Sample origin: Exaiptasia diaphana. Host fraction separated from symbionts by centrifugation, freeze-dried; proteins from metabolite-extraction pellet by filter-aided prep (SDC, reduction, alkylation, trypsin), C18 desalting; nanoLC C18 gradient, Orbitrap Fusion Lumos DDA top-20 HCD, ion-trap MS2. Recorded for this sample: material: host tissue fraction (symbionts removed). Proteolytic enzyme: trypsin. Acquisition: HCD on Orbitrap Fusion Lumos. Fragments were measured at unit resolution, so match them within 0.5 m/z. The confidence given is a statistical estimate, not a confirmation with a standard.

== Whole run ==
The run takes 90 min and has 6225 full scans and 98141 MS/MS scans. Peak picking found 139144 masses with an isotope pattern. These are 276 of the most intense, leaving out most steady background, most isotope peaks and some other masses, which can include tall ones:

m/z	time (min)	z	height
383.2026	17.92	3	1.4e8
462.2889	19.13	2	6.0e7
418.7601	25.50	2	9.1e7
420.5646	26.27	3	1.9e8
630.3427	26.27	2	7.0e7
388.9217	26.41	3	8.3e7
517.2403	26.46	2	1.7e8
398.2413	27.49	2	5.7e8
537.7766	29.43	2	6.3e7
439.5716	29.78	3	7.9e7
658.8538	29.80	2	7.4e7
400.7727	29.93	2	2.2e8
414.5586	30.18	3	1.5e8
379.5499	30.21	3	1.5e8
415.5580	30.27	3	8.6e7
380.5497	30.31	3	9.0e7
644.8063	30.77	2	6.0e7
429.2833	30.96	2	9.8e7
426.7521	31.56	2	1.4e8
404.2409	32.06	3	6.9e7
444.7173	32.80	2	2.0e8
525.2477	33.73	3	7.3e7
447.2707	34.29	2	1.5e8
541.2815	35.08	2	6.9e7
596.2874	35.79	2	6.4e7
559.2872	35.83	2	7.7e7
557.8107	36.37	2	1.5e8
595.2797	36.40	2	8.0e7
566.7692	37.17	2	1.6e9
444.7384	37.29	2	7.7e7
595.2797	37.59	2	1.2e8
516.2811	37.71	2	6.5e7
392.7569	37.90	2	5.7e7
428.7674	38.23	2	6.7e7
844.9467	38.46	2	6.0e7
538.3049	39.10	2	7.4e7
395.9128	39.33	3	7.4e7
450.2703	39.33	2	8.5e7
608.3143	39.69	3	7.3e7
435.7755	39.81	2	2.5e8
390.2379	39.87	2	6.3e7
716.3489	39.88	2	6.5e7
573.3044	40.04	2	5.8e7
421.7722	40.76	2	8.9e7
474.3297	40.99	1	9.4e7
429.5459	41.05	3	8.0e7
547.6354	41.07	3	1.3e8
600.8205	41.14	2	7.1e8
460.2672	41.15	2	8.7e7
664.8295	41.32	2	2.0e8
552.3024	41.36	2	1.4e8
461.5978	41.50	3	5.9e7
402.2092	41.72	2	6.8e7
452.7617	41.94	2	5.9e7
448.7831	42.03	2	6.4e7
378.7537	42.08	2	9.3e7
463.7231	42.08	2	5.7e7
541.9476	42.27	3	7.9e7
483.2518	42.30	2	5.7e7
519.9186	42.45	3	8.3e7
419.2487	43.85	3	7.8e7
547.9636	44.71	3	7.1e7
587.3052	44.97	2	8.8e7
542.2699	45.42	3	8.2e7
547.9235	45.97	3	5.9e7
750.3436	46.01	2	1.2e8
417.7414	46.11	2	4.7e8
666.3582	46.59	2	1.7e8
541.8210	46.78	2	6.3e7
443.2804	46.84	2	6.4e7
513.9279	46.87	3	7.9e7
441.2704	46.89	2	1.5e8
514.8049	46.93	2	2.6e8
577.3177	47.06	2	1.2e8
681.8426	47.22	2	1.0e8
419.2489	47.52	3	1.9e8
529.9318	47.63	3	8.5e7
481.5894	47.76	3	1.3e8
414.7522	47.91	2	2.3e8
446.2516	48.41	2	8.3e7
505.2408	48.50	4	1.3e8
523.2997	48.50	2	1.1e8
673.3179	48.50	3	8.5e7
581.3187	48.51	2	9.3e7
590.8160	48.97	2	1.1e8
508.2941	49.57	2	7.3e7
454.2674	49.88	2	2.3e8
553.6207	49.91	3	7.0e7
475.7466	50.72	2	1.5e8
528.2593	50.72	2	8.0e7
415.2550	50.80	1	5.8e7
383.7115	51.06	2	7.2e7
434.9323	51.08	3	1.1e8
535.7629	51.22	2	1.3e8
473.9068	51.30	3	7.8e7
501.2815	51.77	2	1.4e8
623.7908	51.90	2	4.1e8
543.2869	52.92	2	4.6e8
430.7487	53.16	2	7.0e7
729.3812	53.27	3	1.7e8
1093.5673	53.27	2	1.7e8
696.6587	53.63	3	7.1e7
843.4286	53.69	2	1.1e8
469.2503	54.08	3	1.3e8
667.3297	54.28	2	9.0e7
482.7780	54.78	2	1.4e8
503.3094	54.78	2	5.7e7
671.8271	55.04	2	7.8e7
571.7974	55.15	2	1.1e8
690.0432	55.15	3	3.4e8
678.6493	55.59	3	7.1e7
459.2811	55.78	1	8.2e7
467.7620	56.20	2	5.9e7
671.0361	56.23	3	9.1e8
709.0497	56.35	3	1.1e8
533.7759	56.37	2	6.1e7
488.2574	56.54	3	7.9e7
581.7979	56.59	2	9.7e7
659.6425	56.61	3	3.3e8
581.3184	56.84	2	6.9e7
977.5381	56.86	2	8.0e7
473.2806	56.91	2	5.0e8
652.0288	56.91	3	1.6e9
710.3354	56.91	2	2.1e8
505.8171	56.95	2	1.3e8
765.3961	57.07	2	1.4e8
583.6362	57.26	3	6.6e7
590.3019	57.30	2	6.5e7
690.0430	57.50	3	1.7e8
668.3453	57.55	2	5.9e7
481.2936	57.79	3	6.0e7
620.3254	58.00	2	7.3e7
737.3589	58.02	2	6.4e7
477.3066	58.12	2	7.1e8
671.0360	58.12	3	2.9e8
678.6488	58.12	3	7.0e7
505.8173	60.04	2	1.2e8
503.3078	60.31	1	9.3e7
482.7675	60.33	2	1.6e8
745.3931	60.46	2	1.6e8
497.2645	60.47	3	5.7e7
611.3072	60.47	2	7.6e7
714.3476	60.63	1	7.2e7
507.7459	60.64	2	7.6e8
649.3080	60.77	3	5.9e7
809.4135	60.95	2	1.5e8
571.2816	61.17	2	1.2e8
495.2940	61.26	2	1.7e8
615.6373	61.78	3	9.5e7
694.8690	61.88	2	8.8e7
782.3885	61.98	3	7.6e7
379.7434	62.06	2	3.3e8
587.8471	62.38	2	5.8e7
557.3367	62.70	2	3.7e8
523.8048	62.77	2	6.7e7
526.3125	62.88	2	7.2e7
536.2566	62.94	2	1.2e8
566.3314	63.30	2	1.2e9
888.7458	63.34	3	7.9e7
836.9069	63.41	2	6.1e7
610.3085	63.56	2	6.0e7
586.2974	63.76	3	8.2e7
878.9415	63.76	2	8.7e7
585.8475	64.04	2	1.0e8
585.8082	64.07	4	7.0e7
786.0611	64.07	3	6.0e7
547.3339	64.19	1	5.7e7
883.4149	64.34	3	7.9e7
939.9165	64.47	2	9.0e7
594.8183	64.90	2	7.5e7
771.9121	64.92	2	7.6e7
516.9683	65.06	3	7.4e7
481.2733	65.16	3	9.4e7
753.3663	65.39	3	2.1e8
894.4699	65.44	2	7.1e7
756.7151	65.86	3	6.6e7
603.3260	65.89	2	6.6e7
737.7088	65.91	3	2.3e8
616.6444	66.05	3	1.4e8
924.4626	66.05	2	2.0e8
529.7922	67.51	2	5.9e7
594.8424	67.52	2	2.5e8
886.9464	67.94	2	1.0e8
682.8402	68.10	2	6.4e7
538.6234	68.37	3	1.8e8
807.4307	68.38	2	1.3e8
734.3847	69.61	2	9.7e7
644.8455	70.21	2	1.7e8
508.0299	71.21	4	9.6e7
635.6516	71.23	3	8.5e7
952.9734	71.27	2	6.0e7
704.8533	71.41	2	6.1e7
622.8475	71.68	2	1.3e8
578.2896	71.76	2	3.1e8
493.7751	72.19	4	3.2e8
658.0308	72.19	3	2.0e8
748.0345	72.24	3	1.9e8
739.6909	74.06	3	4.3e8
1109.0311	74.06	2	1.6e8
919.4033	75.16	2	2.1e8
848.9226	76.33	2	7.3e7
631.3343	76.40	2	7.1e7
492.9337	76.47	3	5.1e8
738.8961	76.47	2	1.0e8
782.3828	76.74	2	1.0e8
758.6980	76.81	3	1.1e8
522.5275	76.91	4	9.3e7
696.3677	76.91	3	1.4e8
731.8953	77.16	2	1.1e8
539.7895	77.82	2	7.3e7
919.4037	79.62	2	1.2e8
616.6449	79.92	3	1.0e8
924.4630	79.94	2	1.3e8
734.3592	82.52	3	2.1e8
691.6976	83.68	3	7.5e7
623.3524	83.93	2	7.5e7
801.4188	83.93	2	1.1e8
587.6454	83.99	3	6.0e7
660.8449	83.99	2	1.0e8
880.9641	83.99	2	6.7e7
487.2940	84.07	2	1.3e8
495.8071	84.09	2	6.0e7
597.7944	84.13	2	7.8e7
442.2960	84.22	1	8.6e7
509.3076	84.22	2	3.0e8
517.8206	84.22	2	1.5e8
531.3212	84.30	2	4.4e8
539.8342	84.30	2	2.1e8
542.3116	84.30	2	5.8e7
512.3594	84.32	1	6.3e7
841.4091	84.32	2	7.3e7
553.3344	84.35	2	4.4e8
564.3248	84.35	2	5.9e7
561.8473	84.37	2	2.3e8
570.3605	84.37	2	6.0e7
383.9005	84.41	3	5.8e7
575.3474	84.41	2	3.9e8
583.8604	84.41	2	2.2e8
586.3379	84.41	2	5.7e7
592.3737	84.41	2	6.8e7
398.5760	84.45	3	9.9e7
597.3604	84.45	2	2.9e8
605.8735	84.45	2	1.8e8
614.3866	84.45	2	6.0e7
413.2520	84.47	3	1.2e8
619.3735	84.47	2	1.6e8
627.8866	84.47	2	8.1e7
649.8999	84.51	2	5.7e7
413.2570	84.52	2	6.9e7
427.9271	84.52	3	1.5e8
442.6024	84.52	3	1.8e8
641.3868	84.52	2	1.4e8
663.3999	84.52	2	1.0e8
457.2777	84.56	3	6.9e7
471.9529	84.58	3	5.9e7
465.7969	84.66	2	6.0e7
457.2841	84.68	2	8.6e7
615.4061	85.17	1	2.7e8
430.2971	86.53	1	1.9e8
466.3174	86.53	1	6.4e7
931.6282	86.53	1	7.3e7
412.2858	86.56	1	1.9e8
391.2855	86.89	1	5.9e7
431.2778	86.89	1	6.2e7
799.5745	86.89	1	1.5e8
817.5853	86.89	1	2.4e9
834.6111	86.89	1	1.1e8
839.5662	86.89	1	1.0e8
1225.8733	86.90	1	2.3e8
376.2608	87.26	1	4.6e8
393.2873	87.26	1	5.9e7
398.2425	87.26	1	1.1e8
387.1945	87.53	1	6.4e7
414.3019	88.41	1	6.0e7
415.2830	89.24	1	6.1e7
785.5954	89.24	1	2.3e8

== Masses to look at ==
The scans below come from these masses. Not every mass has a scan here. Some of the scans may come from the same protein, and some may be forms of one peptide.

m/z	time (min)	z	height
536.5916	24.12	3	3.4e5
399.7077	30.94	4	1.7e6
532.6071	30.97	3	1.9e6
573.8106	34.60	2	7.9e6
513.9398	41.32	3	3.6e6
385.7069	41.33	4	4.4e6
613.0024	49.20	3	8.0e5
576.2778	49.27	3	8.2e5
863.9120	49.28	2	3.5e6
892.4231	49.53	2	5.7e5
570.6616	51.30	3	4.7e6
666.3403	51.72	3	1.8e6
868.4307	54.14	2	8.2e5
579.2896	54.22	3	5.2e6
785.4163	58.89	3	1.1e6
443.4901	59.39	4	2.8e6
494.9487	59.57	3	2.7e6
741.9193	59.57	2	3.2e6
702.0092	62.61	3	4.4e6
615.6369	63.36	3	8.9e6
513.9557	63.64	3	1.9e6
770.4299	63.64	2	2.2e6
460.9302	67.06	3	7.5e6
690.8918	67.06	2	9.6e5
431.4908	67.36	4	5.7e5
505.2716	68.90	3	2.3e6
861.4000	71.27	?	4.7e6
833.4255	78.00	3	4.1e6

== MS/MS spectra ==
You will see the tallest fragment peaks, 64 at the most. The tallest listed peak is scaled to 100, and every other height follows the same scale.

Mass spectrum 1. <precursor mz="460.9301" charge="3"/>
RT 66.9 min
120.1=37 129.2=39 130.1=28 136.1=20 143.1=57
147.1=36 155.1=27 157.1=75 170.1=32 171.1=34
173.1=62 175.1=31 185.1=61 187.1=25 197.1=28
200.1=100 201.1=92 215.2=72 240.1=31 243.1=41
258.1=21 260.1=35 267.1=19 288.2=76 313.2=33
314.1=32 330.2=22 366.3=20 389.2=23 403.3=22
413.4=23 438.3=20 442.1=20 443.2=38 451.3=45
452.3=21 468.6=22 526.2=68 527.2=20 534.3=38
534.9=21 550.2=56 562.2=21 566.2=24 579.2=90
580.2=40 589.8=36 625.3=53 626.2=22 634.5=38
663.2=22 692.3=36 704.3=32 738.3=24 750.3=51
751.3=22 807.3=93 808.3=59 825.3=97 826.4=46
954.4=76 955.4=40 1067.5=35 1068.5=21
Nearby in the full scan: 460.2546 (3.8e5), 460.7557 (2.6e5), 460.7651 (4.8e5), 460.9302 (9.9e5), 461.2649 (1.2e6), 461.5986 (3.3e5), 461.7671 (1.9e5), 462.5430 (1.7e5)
Identified fragments: y1 +K at 147.1, y2 +L at 260.1, y3 +E at 389.2, y4 +H at 526.2, y5 +V at 625.3, y6 +L at 738.3, y7 +S at 825.3, y7^2+ at 413.4, y8 +E at 954.4, y9 +L at 1067.5, y9^2+ at 534.3, y11^2+ +AE at 634.5, b2 +IA at 185.1, y8-18^2+ at 468.6, a2 at 157.1, y4 isotope at 527.2, y5 isotope at 626.2, y7 isotope at 826.4, y8 isotope at 955.4, y9 isotope at 1068.5
Best candidate: IAELESLVHELK
Confidence: very high

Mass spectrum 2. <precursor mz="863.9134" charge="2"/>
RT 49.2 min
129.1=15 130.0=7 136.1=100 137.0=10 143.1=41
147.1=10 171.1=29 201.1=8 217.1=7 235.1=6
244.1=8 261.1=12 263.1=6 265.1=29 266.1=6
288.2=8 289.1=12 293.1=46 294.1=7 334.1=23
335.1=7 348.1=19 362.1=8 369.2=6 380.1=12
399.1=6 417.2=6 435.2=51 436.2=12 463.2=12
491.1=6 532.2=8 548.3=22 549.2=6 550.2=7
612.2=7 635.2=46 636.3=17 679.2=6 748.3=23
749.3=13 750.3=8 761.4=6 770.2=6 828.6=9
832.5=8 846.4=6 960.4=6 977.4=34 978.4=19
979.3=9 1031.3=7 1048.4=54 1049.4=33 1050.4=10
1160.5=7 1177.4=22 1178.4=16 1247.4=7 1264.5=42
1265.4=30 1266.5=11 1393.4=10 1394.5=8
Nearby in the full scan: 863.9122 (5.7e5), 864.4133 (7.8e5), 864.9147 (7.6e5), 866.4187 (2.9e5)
Identified fragments: y1 +K at 147.1, y2 +N at 261.1, y3 +S at 348.1, y4 +S at 435.2, y5 +L at 548.3, y6 +S at 635.2, y7 +L at 748.3, y9 +ND at 977.4, y10 +A at 1048.4, y11 +E at 1177.4, y12 +S at 1264.5, y15^2+ +VYE at 828.6, b2 +AV at 171.1, b3 +Y at 334.1, b4 +E at 463.2, b5 +S at 550.2, b6 +E at 679.2, b7 +A at 750.3, y1-18 at 129.1, y2-17 at 244.1, y4-18 at 417.2, y9-17 at 960.4, y10-17 at 1031.3, y11-17 at 1160.5, b5-18 at 532.2, a2 at 143.1, immonium Y at 136.1, y4 isotope at 436.2, y5 isotope at 549.2, y6 isotope at 636.3, y7 isotope at 749.3, y9 isotope at 978.4, y10 isotope at 1049.4, y11 isotope at 1178.4, y12 isotope at 1265.4
Best candidate: AVYESEANDLSLSSNK
Confidence: very high

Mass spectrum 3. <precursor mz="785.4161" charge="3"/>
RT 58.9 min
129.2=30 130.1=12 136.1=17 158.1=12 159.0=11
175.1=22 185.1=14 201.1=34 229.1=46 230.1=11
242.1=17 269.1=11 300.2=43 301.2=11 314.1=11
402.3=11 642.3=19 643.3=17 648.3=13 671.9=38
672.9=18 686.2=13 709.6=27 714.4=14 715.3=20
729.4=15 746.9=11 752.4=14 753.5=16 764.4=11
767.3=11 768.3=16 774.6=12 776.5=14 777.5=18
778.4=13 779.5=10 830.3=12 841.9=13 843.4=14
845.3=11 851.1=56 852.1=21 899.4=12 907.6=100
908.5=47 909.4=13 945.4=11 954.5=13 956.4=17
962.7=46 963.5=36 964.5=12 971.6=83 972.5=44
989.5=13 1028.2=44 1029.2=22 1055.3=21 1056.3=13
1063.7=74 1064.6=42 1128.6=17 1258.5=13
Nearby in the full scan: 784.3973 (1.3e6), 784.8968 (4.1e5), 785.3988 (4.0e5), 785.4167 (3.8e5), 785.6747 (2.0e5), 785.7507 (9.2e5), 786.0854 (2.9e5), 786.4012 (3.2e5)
Identified fragments: y1 +R at 175.1, y3 +VQ at 402.3, y6 +ALE at 715.3, y7 +D at 830.3, y8 +D at 945.4, y11^2+ +KLR at 671.9, y12^2+ +D at 729.4, y14^2+ +EN at 851.1, y15^2+ +L at 907.6, y16^2+ +Q at 971.6, y16^3+ at 648.3, y17^2+ +L at 1028.2, y18^2+ +A at 1063.7, y18^3+ at 709.6, y19^2+ +E at 1128.6, b2 +VE at 229.1, b3 +A at 300.2, y1-17 at 158.1, y16-18^2+ at 962.7, a2 at 201.1
Best candidate: VEALQLENDKLRDDALEVQR
Confidence: very high

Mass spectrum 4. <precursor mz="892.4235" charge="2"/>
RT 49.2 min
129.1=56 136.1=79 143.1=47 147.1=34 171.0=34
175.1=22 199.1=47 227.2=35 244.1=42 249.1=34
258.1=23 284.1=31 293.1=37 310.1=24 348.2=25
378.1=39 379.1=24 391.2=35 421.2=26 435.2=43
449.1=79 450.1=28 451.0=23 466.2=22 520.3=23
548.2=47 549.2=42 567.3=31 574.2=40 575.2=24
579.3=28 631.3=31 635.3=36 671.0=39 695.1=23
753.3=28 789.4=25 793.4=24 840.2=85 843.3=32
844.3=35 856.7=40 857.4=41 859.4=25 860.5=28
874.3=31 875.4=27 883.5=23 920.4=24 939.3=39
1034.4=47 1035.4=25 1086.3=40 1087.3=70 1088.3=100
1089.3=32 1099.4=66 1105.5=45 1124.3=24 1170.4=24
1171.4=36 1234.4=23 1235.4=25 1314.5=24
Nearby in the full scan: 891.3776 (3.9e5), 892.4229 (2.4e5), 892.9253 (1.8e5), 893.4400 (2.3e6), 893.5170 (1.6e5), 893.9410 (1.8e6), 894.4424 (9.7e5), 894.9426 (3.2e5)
Relative to scan 2, this peptide measures about 57.02 Da heavier. Shared peaks include scan 2's b2, y1, y3, y4, y5 and y6. Shifted by that mass, divided by the ion's charge: scan 2's y9 to 1034.4, y10 to 1105.5, y11 to 1234.4, y15^2+ to 857.4.
Identified fragments: y1 +K at 147.1, y3 +SN at 348.2, y4 +S at 435.2, y5 +L at 548.2, y6 +S at 635.3, y8 +D[+57.0215]L at 920.4, y9 +N at 1034.4, y10 +A at 1105.5, y11 +E at 1234.4, y15^2+ at 857.4, b2 +AV at 171.0, a2 at 143.1, prec-18^2+ at 883.5, immonium Y at 136.1, y9 isotope at 1035.4
Best candidate: AVYESEAND[+57.0215]LSLSSNK
Confidence: moderate

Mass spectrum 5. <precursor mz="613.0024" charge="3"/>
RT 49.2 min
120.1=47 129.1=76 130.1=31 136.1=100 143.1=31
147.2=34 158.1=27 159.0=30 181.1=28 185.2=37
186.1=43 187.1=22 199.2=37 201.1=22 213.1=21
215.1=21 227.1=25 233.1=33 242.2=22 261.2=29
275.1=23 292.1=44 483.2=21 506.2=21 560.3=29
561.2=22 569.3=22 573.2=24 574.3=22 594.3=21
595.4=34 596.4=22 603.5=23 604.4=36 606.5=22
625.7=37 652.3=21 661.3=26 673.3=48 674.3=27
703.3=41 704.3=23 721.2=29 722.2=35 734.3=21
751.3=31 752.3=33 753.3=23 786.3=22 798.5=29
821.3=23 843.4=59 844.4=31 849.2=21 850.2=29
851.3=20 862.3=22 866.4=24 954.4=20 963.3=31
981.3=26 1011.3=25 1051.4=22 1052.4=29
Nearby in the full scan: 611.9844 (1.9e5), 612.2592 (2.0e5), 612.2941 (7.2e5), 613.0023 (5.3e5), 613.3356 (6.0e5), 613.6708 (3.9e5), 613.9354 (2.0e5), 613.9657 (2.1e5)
Identified fragments: -
Best candidate: unknown

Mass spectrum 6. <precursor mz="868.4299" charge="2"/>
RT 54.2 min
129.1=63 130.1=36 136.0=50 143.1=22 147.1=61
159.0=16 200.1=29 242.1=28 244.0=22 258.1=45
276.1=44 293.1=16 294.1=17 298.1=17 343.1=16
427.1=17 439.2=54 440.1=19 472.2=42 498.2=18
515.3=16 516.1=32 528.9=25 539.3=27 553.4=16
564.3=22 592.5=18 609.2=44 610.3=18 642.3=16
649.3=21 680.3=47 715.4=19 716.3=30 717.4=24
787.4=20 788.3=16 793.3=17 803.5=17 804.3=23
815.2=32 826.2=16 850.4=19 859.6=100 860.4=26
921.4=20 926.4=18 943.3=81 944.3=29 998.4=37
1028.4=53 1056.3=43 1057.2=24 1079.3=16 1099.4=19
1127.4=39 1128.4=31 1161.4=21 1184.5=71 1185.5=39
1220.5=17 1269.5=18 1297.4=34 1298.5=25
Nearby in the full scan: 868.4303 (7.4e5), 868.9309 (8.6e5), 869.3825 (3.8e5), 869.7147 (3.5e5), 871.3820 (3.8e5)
Identified fragments: y1 +K at 147.1, y2 +E at 276.1, y3 +Y at 439.2, y5 +GL at 609.2, y6 +A at 680.3, y7 +I at 793.3, y8 +Q at 921.4, y11 +AEV at 1220.5, y14^2+ +RDD at 804.3, b4 at 516.1, b6 +AE at 716.3, b7 +V at 815.2, b8 +Q at 943.3, b8^2+ at 472.2, b9 +I at 1056.3, b9^2+ at 528.9, b10 +A at 1127.4, b10^2+ at 564.3, b11 +G at 1184.5, b12 +L at 1297.4, b12^2+ at 649.3, y1-18 at 129.1, b4-18 at 498.2, b8-17 at 926.4, a2 at 258.1, a10 at 1099.4, prec-18^2+ at 859.6, immonium Y at 136.0, y3 isotope at 440.1, y5 isotope at 610.3, b8 isotope at 944.3, b9 isotope at 1057.2, b10 isotope at 1128.4, b11 isotope at 1185.5, b12 isotope at 1298.5
Best candidate: ERDDAEVQIAGLYEK
Confidence: very high

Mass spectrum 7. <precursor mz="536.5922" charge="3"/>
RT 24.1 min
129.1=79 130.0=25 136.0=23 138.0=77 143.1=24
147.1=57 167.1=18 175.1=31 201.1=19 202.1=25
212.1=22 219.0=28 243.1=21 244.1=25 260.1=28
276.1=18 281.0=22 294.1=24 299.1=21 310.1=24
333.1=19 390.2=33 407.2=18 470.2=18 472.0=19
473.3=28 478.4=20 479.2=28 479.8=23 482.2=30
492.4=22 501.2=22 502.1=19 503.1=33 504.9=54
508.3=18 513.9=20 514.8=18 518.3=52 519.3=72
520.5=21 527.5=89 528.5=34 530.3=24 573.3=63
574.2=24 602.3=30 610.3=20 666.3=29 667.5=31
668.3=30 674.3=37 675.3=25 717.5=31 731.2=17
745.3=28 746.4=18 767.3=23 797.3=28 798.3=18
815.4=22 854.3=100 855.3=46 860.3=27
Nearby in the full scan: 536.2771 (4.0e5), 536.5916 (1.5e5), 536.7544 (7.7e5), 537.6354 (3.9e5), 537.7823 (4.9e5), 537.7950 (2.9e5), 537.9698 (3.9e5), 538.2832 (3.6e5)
Identified fragments: y1 +K at 147.1, y2 +L at 260.1, y8^2+ at 482.2, y12^2+ at 717.5, b2 +SS at 175.1, b5 +VDE at 518.3, b13^2+ at 731.2, y1-18 at 129.1, y2-17 at 243.1, y10^2+ or b11^2+ at 610.3, immonium Y at 136.0
Best candidate: SSVDEKDSAHYELK
Confidence: very high

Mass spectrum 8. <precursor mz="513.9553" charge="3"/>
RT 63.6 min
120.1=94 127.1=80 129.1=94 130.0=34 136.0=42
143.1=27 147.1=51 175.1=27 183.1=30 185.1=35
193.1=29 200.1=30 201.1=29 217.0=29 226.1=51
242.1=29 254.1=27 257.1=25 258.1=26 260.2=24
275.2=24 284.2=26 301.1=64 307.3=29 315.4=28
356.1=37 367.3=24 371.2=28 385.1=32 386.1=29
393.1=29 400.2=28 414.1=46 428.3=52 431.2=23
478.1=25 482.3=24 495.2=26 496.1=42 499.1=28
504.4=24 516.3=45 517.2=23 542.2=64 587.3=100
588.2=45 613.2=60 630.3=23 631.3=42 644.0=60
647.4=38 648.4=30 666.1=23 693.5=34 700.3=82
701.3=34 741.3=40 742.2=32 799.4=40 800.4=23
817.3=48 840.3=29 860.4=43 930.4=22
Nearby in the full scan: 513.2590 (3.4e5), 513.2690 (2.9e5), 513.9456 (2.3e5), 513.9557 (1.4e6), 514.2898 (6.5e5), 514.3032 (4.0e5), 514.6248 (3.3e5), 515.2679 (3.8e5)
Identified fragments: y1 +K at 147.1, y2 +Q at 275.2, y4 +LQ at 516.3, y5 +A at 587.3, y6 +L at 700.3, y7 +V at 799.4, y7^2+ at 400.2, b2 +[+57.0215]-NE at 301.1, b3 +L at 414.1, b4 +Q at 542.2, b5 +A at 613.2, b5^2+ at 307.3, b6 +Q at 741.3, b6^2+ at 371.2, b7 +V at 840.3, y2-18 at 257.1, y2-17 at 258.1, y3-18 at 385.1, y5 isotope at 588.2, y6 isotope at 701.3, y7 isotope at 800.4
Best candidate: [+57.0215]-NELQAQVLALQQK
Confidence: low
Lower-ranked matches: NE[+57.0215]LQAQVLALQQK [very low]
The fragments leave the site open.

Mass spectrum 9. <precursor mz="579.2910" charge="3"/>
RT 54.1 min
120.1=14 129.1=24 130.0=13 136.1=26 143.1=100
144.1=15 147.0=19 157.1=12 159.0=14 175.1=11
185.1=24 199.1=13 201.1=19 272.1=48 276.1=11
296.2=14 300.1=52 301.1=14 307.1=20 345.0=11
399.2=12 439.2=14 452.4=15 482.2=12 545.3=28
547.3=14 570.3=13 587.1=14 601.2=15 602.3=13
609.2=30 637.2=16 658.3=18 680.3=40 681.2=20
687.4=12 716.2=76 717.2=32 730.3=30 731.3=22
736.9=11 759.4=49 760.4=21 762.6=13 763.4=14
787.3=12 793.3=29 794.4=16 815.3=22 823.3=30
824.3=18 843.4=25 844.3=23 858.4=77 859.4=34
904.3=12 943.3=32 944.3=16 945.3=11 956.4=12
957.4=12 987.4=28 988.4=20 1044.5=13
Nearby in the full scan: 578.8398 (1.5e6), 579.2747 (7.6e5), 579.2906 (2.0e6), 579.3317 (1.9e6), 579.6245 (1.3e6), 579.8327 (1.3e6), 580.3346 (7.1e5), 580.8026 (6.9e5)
Same neutral mass as scan 6, at another charge and at about the same time. The peaks in common include that scan's b7, b8, y1, y2, y3, y5, y6 and y7.
Identified fragments: y1 +K at 147.0, y2 +E at 276.1, y3 +Y at 439.2, y5 +GL at 609.2, y6 +A at 680.3, y7 +I at 793.3, b3^2+ +ERD at 201.1, b5 +DA at 587.1, b6 +E at 716.2, b7 +V at 815.3, b8 +Q at 943.3, y1-18 at 129.1, b7-18^2+ at 399.2, immonium Y at 136.1, y6 isotope at 681.2, b6 isotope at 717.2, y7 isotope at 794.4, b8 isotope at 944.3
Best candidate: ERDDAEVQIAGLYEK
Confidence: high

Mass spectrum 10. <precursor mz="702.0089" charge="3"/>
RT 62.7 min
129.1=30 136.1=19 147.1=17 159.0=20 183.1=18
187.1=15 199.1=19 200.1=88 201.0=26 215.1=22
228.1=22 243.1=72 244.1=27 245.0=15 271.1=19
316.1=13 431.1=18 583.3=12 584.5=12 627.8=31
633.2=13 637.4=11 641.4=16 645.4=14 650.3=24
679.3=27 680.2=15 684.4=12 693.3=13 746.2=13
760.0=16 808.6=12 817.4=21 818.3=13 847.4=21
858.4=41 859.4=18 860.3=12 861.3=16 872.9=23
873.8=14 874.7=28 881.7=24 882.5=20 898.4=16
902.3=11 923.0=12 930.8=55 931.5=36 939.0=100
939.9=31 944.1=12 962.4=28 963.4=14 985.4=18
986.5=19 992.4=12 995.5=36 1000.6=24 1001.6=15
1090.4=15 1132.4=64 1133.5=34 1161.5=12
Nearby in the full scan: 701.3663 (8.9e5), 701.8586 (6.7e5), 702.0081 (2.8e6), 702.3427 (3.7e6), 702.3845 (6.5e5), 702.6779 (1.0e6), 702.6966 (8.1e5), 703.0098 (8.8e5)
Identified fragments: y1 +K at 147.1, y6 at 633.2, y7 +L at 746.2, y8 +D at 861.3, y9 +T at 962.4, y10 +K at 1090.4, y11 +A at 1161.5, y14^2+ +IDE at 760.0, y15^2+ +D at 817.4, y17^2+ +NE at 939.0, y18^2+ +L at 995.5, b2 +NL at 228.1, b17^2+ at 944.1, y1-18 at 129.1, a2 or y2-18 at 200.1, y12^3+ or y8^2+ at 431.1, y9 isotope at 963.4
Best candidate: NLNEDIDEAKTDLAESQAK
Confidence: very high

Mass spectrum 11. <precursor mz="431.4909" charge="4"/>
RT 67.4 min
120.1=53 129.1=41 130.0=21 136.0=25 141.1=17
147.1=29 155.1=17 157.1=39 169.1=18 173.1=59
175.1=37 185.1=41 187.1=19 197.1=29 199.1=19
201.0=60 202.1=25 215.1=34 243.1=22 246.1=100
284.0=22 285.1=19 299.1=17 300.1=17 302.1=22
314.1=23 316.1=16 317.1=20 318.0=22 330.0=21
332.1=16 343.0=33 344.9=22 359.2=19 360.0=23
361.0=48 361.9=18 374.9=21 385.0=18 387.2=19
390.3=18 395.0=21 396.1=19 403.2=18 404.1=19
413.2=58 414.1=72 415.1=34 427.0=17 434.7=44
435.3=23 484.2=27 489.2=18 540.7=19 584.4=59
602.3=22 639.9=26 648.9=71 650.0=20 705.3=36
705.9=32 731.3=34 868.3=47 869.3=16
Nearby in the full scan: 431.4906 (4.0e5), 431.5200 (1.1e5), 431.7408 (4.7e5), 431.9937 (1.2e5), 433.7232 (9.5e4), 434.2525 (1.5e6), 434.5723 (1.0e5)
Compared with scan 1, this peptide measures about 342.17 Da heavier. Shared peaks include that scan's b2. Shifted by that mass, divided by the ion's charge: scan 1's y1 to 489.2 (y4 here), y2 to 602.3 (y5 here), y3 to 731.3 (y6 here), y4 to 868.3 (y7 here), y7^2+ to 584.4 (y10^2+ here).
Identified fragments: y1 +R at 175.1, y2 +A at 246.1, y4 +KD at 489.2, y5 +L at 602.3, y6 +E at 731.3, y7 +H at 868.3, y7^2+ at 434.7, y8^2+ +V at 484.2, y9^2+ +L at 540.7, y10^2+ +S at 584.4, y11^2+ +E at 648.9, y12^2+ +L at 705.3, b2 +IA at 185.1, b3 +E at 314.1, a2 or y1-18 at 157.1, y9^3+ or y3 at 361.0, y7 isotope at 869.3
Best candidate: IAELESLVHELKDAR
Confidence: very high

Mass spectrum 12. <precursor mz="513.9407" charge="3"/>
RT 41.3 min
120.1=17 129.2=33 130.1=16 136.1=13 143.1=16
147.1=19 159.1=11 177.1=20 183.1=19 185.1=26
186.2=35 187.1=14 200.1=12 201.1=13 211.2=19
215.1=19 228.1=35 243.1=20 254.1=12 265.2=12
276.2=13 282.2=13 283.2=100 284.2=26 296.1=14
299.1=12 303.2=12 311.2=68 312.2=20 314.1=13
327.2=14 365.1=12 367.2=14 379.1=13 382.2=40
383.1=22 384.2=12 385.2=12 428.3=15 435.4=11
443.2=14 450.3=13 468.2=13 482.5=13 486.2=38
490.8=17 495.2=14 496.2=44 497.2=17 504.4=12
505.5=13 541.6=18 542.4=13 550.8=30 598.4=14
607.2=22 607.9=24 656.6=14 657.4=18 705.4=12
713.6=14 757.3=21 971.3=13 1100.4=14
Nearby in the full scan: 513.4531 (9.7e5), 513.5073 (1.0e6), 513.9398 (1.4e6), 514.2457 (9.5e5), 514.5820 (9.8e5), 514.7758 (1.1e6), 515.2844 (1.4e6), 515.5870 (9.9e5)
Identified fragments: y1 +K at 147.1, y3 +TH at 385.2, y8 at 971.3, y8^2+ at 486.2, y9 +E at 1100.4, y9^2+ at 550.8, y10^2+ +L at 607.2, b2 +LN at 228.1, b3 +V at 327.2, y1-18 at 129.2, y3-18 at 367.2, y4-18 at 495.2, y4-17 at 496.2, b2-17 at 211.2, b9-18^2+ at 505.5, a2 at 200.1, a3 at 299.1, y4-17 isotope at 497.2
Best candidate: LNVLEDDLDKTHK
Confidence: very high

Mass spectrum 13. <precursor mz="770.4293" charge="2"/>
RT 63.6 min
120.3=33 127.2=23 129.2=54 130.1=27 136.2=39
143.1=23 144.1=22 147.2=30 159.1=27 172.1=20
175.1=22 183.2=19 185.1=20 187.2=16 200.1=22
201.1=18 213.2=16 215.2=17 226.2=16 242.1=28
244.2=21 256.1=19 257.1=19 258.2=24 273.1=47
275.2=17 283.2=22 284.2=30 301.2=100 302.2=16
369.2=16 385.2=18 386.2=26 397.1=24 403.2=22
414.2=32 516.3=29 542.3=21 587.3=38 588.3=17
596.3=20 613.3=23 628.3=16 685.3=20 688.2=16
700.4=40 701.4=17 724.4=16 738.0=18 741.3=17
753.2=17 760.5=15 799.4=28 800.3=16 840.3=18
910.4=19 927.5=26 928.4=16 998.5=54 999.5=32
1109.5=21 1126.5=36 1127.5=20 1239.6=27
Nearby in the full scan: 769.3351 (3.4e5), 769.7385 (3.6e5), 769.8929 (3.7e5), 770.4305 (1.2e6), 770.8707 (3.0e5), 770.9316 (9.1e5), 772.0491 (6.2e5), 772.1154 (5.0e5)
Identified fragments: y1 +K at 147.2, y2 +Q at 275.2, y3 +Q at 403.2, y4 +L at 516.3, y5 +A at 587.3, y6 +L at 700.4, y7 +V at 799.4, y8 +Q at 927.5, y9 +A at 998.5, y10 +Q at 1126.5, y11 +L at 1239.6, b1 +[+57.0215]-N at 172.1, b2 +E at 301.2, b3 +L at 414.2, b4 +Q at 542.3, b5 +A at 613.3, b6 +Q at 741.3, b7 +V at 840.3, y2-17 at 258.2, y3-18 at 385.2, y8-17 at 910.4, b2-18 at 283.2, b2-17 at 284.2, b3-17 at 397.1, b5-17 at 596.3, b6-17 at 724.4, a2 at 273.1, y1-18 or y2-18^2+ at 129.2, a3 or y3-17 at 386.2, y10-17 or a10 at 1109.5, y5 isotope at 588.3, y6 isotope at 701.4, y7 isotope at 800.3, y8 isotope at 928.4, y9 isotope at 999.5, y10 isotope at 1127.5
Best candidate: [+57.0215]-NELQAQVLALQQK
Confidence: low
Lower-ranked matches: NE[+57.0215]LQAQVLALQQK [very low]
The fragments leave the site open.

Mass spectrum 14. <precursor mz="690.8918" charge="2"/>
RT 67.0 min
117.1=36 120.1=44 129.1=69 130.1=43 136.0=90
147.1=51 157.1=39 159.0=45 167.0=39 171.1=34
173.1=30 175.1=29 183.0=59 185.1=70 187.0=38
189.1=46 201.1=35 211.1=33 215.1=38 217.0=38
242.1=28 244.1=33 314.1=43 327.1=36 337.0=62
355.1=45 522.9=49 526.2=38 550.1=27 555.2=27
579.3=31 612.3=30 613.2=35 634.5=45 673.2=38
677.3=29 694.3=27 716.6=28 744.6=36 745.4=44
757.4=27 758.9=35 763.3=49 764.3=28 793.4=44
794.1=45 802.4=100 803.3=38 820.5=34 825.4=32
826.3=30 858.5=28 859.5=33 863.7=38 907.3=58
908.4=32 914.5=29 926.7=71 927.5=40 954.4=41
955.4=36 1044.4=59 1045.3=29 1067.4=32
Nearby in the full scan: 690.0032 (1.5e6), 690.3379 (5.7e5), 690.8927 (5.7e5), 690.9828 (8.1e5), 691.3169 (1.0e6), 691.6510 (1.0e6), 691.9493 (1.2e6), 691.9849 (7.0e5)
Same neutral mass as scan 1, in a different charge state and at about the same time. Shared peaks include that scan's b2, y1, y4, y7, y8, y9 and y11^2+.
Identified fragments: y1 +K at 147.1, y4 +HEL at 526.2, y7 +SLV at 825.4, y8 +E at 954.4, y9 +L at 1067.4, y11^2+ +AE at 634.5, b2 +IA at 185.1, b3 +E at 314.1, y1-18 at 129.1, y2-18 at 242.1, b2-18 at 167.0, a2 at 157.1
Best candidate: IAELESLVHELK
Confidence: high

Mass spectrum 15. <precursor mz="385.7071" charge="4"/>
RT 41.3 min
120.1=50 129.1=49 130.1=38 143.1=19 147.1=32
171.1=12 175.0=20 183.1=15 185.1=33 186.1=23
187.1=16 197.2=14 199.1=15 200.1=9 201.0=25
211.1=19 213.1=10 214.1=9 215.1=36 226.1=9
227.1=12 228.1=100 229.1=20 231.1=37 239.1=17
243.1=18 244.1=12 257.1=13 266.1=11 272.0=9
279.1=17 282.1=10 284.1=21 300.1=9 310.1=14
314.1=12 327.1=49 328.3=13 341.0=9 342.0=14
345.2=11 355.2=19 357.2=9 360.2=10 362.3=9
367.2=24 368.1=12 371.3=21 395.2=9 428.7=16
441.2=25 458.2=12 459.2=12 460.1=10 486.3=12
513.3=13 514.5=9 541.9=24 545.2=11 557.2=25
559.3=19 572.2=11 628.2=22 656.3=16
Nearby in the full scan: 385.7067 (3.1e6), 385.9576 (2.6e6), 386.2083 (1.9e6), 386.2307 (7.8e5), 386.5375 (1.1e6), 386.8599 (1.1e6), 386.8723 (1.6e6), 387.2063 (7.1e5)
Same neutral mass as scan 12, in a different charge state and at about the same time. The peaks in common include scan 12's b2, b3, y1 and y8^2+.
Identified fragments: y1 +K at 147.1, y2 +H at 284.1, y4 +KT at 513.3, y5 +D at 628.2, y6^2+ +L at 371.3, y7^2+ +D at 428.7, y8^2+ +D at 486.3, b2 +LN at 228.1, b3 +V at 327.1, y1-18 at 129.1, y2-18 at 266.1, y3-18 at 367.2, b3-17 at 310.1
Best candidate: LNVLEDDLDKTHK
Confidence: very high

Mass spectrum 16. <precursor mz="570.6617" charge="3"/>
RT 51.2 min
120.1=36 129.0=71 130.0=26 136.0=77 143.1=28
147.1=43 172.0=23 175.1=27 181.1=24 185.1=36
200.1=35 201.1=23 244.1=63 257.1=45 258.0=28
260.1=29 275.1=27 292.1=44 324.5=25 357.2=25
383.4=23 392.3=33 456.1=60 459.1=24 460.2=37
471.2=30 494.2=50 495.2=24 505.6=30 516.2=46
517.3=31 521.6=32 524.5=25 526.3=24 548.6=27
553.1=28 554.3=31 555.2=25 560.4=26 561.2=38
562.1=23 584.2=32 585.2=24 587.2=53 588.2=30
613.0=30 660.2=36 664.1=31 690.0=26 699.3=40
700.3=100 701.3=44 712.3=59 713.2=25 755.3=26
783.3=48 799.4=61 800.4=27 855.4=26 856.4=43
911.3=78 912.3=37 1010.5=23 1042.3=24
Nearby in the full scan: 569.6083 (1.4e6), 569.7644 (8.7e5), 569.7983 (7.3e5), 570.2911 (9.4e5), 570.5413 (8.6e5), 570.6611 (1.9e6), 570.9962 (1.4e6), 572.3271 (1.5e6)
Identified fragments: y1 +K at 147.1, y2 +Q at 275.1, y4 +LQ at 516.2, y5 +A at 587.2, y6 +L at 700.3, y7 +V at 799.4, b4 at 471.2, b5 +L at 584.2, b6 +Q at 712.3, b7 +A at 783.3, b7^2+ at 392.3, b8 +Q at 911.3, b8^2+ at 456.1, b9 +V at 1010.5, b9^2+ at 505.6, y2-18 at 257.1, b10-18^2+ at 553.1, a2 at 200.1, y6 isotope at 701.3, b6 isotope at 713.2, y7 isotope at 800.4, b8 isotope at 912.3
Best candidate: ARNELQAQVLALQQK
Confidence: very high

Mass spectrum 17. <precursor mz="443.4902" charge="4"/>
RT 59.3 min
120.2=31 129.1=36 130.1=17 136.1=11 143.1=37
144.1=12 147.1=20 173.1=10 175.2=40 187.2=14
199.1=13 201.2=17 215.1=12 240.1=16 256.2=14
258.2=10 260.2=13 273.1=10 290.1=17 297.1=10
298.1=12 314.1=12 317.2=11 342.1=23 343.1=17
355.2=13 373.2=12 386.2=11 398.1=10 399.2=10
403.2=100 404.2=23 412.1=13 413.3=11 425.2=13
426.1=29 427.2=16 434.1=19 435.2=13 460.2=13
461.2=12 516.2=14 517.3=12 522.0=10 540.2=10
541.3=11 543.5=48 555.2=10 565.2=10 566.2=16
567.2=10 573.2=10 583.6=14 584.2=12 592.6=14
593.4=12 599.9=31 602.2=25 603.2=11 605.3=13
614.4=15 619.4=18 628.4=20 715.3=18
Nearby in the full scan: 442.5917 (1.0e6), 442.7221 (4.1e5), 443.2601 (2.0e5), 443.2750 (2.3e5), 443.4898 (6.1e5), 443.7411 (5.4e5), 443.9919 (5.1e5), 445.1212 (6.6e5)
Identified fragments: y1 +R at 175.2, y2 +D at 290.1, y3 +L at 403.2, y4 +I at 516.2, y9^2+ at 543.5, y10^2+ +I at 599.9, b2 +EK at 258.2, b3 +D at 373.2, b5 +AE at 573.2, b11^2+ at 628.4, b2-18 at 240.1, b3-18 at 355.2, b5-18 at 555.2, y3 isotope at 404.2
Best candidate: EKDAEIDRLNAILDR
Confidence: very high

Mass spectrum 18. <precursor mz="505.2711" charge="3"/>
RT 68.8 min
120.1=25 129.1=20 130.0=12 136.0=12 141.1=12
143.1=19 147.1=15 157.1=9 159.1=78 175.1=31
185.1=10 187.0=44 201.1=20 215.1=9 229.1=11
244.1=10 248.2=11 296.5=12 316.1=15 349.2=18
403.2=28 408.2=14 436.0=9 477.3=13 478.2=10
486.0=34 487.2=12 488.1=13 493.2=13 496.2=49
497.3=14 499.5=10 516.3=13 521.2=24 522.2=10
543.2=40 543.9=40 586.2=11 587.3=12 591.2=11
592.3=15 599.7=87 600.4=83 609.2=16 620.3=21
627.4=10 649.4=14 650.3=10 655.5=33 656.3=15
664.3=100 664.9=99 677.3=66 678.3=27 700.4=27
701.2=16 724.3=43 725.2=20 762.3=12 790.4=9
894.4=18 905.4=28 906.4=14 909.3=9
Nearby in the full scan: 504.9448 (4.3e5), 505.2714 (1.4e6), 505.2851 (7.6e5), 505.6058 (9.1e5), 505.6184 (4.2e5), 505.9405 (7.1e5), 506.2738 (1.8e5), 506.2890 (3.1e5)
Compared with scan 17, the neutral mass is about 257.14 Da lighter. Recurring here: that scan's y1, y3, y4, y9^2+ and y10^2+. Moved by the same mass: scan 17's b5 to 316.1 (b3 here).
Identified fragments: y1 +R at 175.1, y3 +LD at 403.2, y4 +I at 516.3, y5 +A at 587.3, y7^2+ +LN at 408.2, y8^2+ +R at 486.0, y9^2+ +D at 543.2, y10^2+ +I at 599.7, y11^2+ +E at 664.3, b2 +DA at 187.0, b3 +E at 316.1, a2 at 159.1, y12^2+ or b6 at 700.4
Best candidate: DAEIDRLNAILDR
Confidence: very high

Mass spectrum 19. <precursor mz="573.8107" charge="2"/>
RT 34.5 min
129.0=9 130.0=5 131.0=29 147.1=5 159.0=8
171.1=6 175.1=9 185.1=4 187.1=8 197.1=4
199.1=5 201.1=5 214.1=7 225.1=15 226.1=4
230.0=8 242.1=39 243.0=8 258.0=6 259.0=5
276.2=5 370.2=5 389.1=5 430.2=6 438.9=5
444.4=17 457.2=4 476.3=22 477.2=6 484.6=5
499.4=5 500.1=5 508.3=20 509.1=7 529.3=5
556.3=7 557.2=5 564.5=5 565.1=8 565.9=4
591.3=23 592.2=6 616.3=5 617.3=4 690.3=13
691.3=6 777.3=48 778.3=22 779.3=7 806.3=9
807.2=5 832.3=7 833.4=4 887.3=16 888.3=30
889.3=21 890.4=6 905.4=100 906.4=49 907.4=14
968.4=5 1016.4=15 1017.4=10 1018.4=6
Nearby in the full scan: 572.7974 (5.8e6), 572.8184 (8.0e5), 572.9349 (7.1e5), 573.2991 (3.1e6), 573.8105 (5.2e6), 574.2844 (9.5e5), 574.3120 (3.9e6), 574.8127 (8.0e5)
Identified fragments: y1 +R at 175.1, y2 +T at 276.2, y4 +SL at 476.3, y5 +D at 591.3, y6 +V at 690.3, y7 +S at 777.3, y8 +Q at 905.4, b2 +LQ at 242.1, b3 +Q at 370.2, b4 +S at 457.2, b5 +V at 556.3, y2-18 at 258.0, y8-18 at 887.3, y8-18^2+ at 444.4, y9-17 at 1016.4, y9-18^2+ at 508.3, b2-17 at 225.1, a2 at 214.1, y4 isotope at 477.2, y5 isotope at 592.2, y6 isotope at 691.3, y7 isotope at 778.3, y8 isotope at 906.4, y9-17 isotope at 1017.4
Best candidate: LQQSVDSLTR
Confidence: very high

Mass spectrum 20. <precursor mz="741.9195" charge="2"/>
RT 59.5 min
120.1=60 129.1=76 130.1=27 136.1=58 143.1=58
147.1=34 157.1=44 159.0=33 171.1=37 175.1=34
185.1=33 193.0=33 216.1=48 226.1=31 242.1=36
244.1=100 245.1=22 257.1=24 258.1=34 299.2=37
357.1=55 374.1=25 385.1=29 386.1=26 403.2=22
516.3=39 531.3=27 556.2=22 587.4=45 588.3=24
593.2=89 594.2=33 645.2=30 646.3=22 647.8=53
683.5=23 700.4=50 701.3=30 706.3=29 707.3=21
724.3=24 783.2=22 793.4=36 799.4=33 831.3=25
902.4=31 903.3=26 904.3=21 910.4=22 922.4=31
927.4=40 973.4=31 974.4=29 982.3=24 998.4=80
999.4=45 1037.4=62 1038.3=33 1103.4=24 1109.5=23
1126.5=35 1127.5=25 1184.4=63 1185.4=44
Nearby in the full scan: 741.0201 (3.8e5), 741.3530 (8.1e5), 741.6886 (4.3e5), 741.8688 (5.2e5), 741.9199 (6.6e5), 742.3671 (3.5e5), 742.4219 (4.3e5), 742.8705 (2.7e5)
Compared with scan 16, the neutral mass is about 227.14 Da lighter. The peaks in common include that scan's y1, y4, y5, y6 and y7. Shifted by that mass: scan 16's b4 to 244.1 (b2 here), b5 to 357.1 (b3 here), b7 to 556.2 (b5 here), b9 to 783.2 (b7 here).
Identified fragments: y1 +K at 147.1, y3 +QQ at 403.2, y4 +L at 516.3, y5 +A at 587.4, y6 +L at 700.4, y7 +V at 799.4, y8 +Q at 927.4, y9 +A at 998.4, y10 +Q at 1126.5, b2 +NE at 244.1, b3 +L at 357.1, b5 +QA at 556.2, b7 +QV at 783.2, y1-18 at 129.1, y2-18 at 257.1, y3-18 at 385.1, y6-17 at 683.5, y8-17 at 910.4, y10-17 at 1109.5, b2-18 at 226.1, a2 at 216.1, y9 isotope at 999.4, y10 isotope at 1127.5
Best candidate: NELQAQVLALQQK
Confidence: very high

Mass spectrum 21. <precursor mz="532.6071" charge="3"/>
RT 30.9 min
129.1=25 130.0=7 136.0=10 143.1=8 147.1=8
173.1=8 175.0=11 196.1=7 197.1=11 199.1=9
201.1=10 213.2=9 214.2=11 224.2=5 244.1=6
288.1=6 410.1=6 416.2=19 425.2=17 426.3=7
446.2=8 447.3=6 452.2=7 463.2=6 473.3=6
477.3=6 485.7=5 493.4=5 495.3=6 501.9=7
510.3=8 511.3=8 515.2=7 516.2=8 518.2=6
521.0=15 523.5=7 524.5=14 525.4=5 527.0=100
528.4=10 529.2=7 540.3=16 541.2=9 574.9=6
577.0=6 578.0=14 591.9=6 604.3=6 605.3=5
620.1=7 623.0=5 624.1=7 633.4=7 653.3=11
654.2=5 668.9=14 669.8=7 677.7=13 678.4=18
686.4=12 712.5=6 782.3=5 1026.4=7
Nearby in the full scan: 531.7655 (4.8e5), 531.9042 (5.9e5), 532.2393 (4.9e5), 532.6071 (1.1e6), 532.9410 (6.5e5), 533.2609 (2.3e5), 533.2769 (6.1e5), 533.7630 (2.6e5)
Identified fragments: y1 +R at 175.0, y2 +L at 288.1, y3 +H at 425.2, y3^2+ at 213.2, y4 +D at 540.3, y5 +I at 653.3, y6 +E at 782.3, y8 +DE at 1026.4, y9^2+ +K at 578.0, y11^2+ +AE at 677.7, y11-18^2+ at 668.9, b2-18 at 224.2, a2 at 214.2, y3 isotope at 426.3, y5 isotope at 654.2
Best candidate: QIAEKDEEIDHLR
Confidence: very high

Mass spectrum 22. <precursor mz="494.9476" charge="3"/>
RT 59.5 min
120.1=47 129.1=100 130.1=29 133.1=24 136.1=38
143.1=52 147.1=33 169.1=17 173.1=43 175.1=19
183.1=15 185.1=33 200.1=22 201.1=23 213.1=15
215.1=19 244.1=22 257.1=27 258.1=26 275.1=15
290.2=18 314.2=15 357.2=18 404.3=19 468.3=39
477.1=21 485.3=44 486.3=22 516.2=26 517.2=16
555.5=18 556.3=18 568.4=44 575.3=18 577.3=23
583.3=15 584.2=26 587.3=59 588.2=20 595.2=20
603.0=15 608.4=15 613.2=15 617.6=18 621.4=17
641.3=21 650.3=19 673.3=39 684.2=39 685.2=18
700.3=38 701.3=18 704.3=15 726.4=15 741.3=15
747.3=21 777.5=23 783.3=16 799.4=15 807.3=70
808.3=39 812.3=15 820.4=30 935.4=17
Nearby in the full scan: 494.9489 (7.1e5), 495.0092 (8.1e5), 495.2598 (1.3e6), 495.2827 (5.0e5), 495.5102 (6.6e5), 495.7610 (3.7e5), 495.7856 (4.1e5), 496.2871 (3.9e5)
Same neutral mass as scan 20, in a different charge state and at about the same time. Recurring here: scan 20's b2, b3, b7, y1, y4, y5, y6 and y7.
Identified fragments: y1 +K at 147.1, y2 +Q at 275.1, y4 +LQ at 516.2, y5 +A at 587.3, y6 +L at 700.3, y7 +V at 799.4, b2 +NE at 244.1, b3 +L at 357.2, b4 +Q at 485.3, b6 +AQ at 684.2, b7 +V at 783.3, y1-18 at 129.1, y2-18 at 257.1, y5 isotope at 588.2, b6 isotope at 685.2, y6 isotope at 701.3
Best candidate: NELQAQVLALQQK
Confidence: very high

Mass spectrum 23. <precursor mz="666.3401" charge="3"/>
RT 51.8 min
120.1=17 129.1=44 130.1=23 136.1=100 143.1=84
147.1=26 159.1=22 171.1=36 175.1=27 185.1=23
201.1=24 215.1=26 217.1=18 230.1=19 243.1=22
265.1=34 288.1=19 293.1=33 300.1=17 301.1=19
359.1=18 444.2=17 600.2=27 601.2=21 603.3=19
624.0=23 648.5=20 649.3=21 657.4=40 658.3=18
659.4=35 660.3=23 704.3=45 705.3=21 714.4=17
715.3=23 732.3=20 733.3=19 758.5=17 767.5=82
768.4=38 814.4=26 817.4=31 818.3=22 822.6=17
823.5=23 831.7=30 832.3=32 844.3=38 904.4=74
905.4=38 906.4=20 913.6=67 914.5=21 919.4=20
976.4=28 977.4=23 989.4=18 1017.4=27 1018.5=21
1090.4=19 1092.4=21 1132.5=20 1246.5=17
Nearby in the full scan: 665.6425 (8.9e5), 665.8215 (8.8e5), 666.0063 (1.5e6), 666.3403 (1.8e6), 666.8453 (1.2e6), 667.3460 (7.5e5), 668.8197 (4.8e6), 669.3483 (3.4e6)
Identified fragments: y1 +R at 175.1, y2 +L at 288.1, y6 at 704.3, y7 +L at 817.4, y8 +S at 904.4, y9 +L at 1017.4, y10 +D at 1132.5, y11 +N at 1246.5, y11^2+ at 624.0, y12^2+ +A at 659.4, y14^2+ +SE at 767.5, y15^2+ +E at 832.3, y16^2+ +Y at 913.6, b2 +AV at 171.1, b10 at 1092.4, y5-17 at 600.2, b7-18 at 732.3, a2 at 143.1, immonium Y at 136.1, y6 isotope at 705.3, y8 isotope at 905.4, y9 isotope at 1018.5
Best candidate: AVYESEANDLSLSSNKLR via the M+1 peak
Confidence: very high

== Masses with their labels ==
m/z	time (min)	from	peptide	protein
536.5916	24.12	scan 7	SSVDEKDSAHYELK	Uncharacterized protein (A0A913XCH2)
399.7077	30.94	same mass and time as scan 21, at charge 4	QIAEKDEEIDHLR	Uncharacterized protein (A0A913XCH2)
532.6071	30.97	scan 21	QIAEKDEEIDHLR	Uncharacterized protein (A0A913XCH2)
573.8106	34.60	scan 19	LQQSVDSLTR	Uncharacterized protein (A0A913XCH2)
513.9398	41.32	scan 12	LNVLEDDLDKTHK	Uncharacterized protein (A0A913XCH2)
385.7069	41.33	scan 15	LNVLEDDLDKTHK	Uncharacterized protein (A0A913XCH2)
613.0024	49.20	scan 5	unknown	-
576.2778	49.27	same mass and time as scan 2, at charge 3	AVYESEANDLSLSSNK	Uncharacterized protein (A0A913XCH2)
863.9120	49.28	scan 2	AVYESEANDLSLSSNK	Uncharacterized protein (A0A913XCH2)
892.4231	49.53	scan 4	AVYESEAND[+57.0215]LSLSSNK (uncertain)	Uncharacterized protein (A0A913XCH2), if the peptide is right
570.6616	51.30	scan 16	ARNELQAQVLALQQK	Uncharacterized protein (A0A913XCH2)
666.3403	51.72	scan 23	AVYESEANDLSLSSNKLR via the M+1 peak	Uncharacterized protein (A0A913XCH2)
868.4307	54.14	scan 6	ERDDAEVQIAGLYEK	Uncharacterized protein (A0A913XCH2)
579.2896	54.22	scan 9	ERDDAEVQIAGLYEK	Uncharacterized protein (A0A913XCH2)
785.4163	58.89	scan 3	VEALQLENDKLRDDALEVQR	Uncharacterized protein (A0A913XCH2)
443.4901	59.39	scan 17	EKDAEIDRLNAILDR	Uncharacterized protein (A0A913XCH2)
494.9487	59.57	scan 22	NELQAQVLALQQK	Uncharacterized protein (A0A913XCH2)
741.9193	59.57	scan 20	NELQAQVLALQQK	Uncharacterized protein (A0A913XCH2)
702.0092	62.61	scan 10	NLNEDIDEAKTDLAESQAK	Uncharacterized protein (A0A913XCH2)
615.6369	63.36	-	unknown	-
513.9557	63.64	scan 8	[+57.0215]-NELQAQVLALQQK (uncertain)	Uncharacterized protein (A0A913XCH2), if the peptide is right
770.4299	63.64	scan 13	[+57.0215]-NELQAQVLALQQK (site uncertain)	Uncharacterized protein (A0A913XCH2)
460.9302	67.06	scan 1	IAELESLVHELK	Uncharacterized protein (A0A913XCH2)
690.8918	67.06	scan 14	IAELESLVHELK	Uncharacterized protein (A0A913XCH2)
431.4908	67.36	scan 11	IAELESLVHELKDAR	Uncharacterized protein (A0A913XCH2)
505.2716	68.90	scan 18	DAEIDRLNAILDR	Uncharacterized protein (A0A913XCH2)
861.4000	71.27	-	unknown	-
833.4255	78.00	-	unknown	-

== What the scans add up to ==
- Scans 1, 2, 3, 6, 7, 9, 10, 11, 12, 13, 14, 15, 16, 17, 18, 19, 20, 21, 22 and 23: 15 peptides of Uncharacterized protein (A0A913XCH2). These scans cover residues 608-627, 638-651, 670-697, 700-717, 740-752, 757-775, 792-806, 810-824, 952-961 and 1061-1075 of its 3012 residues. Scans 4 and 8 may belong here too.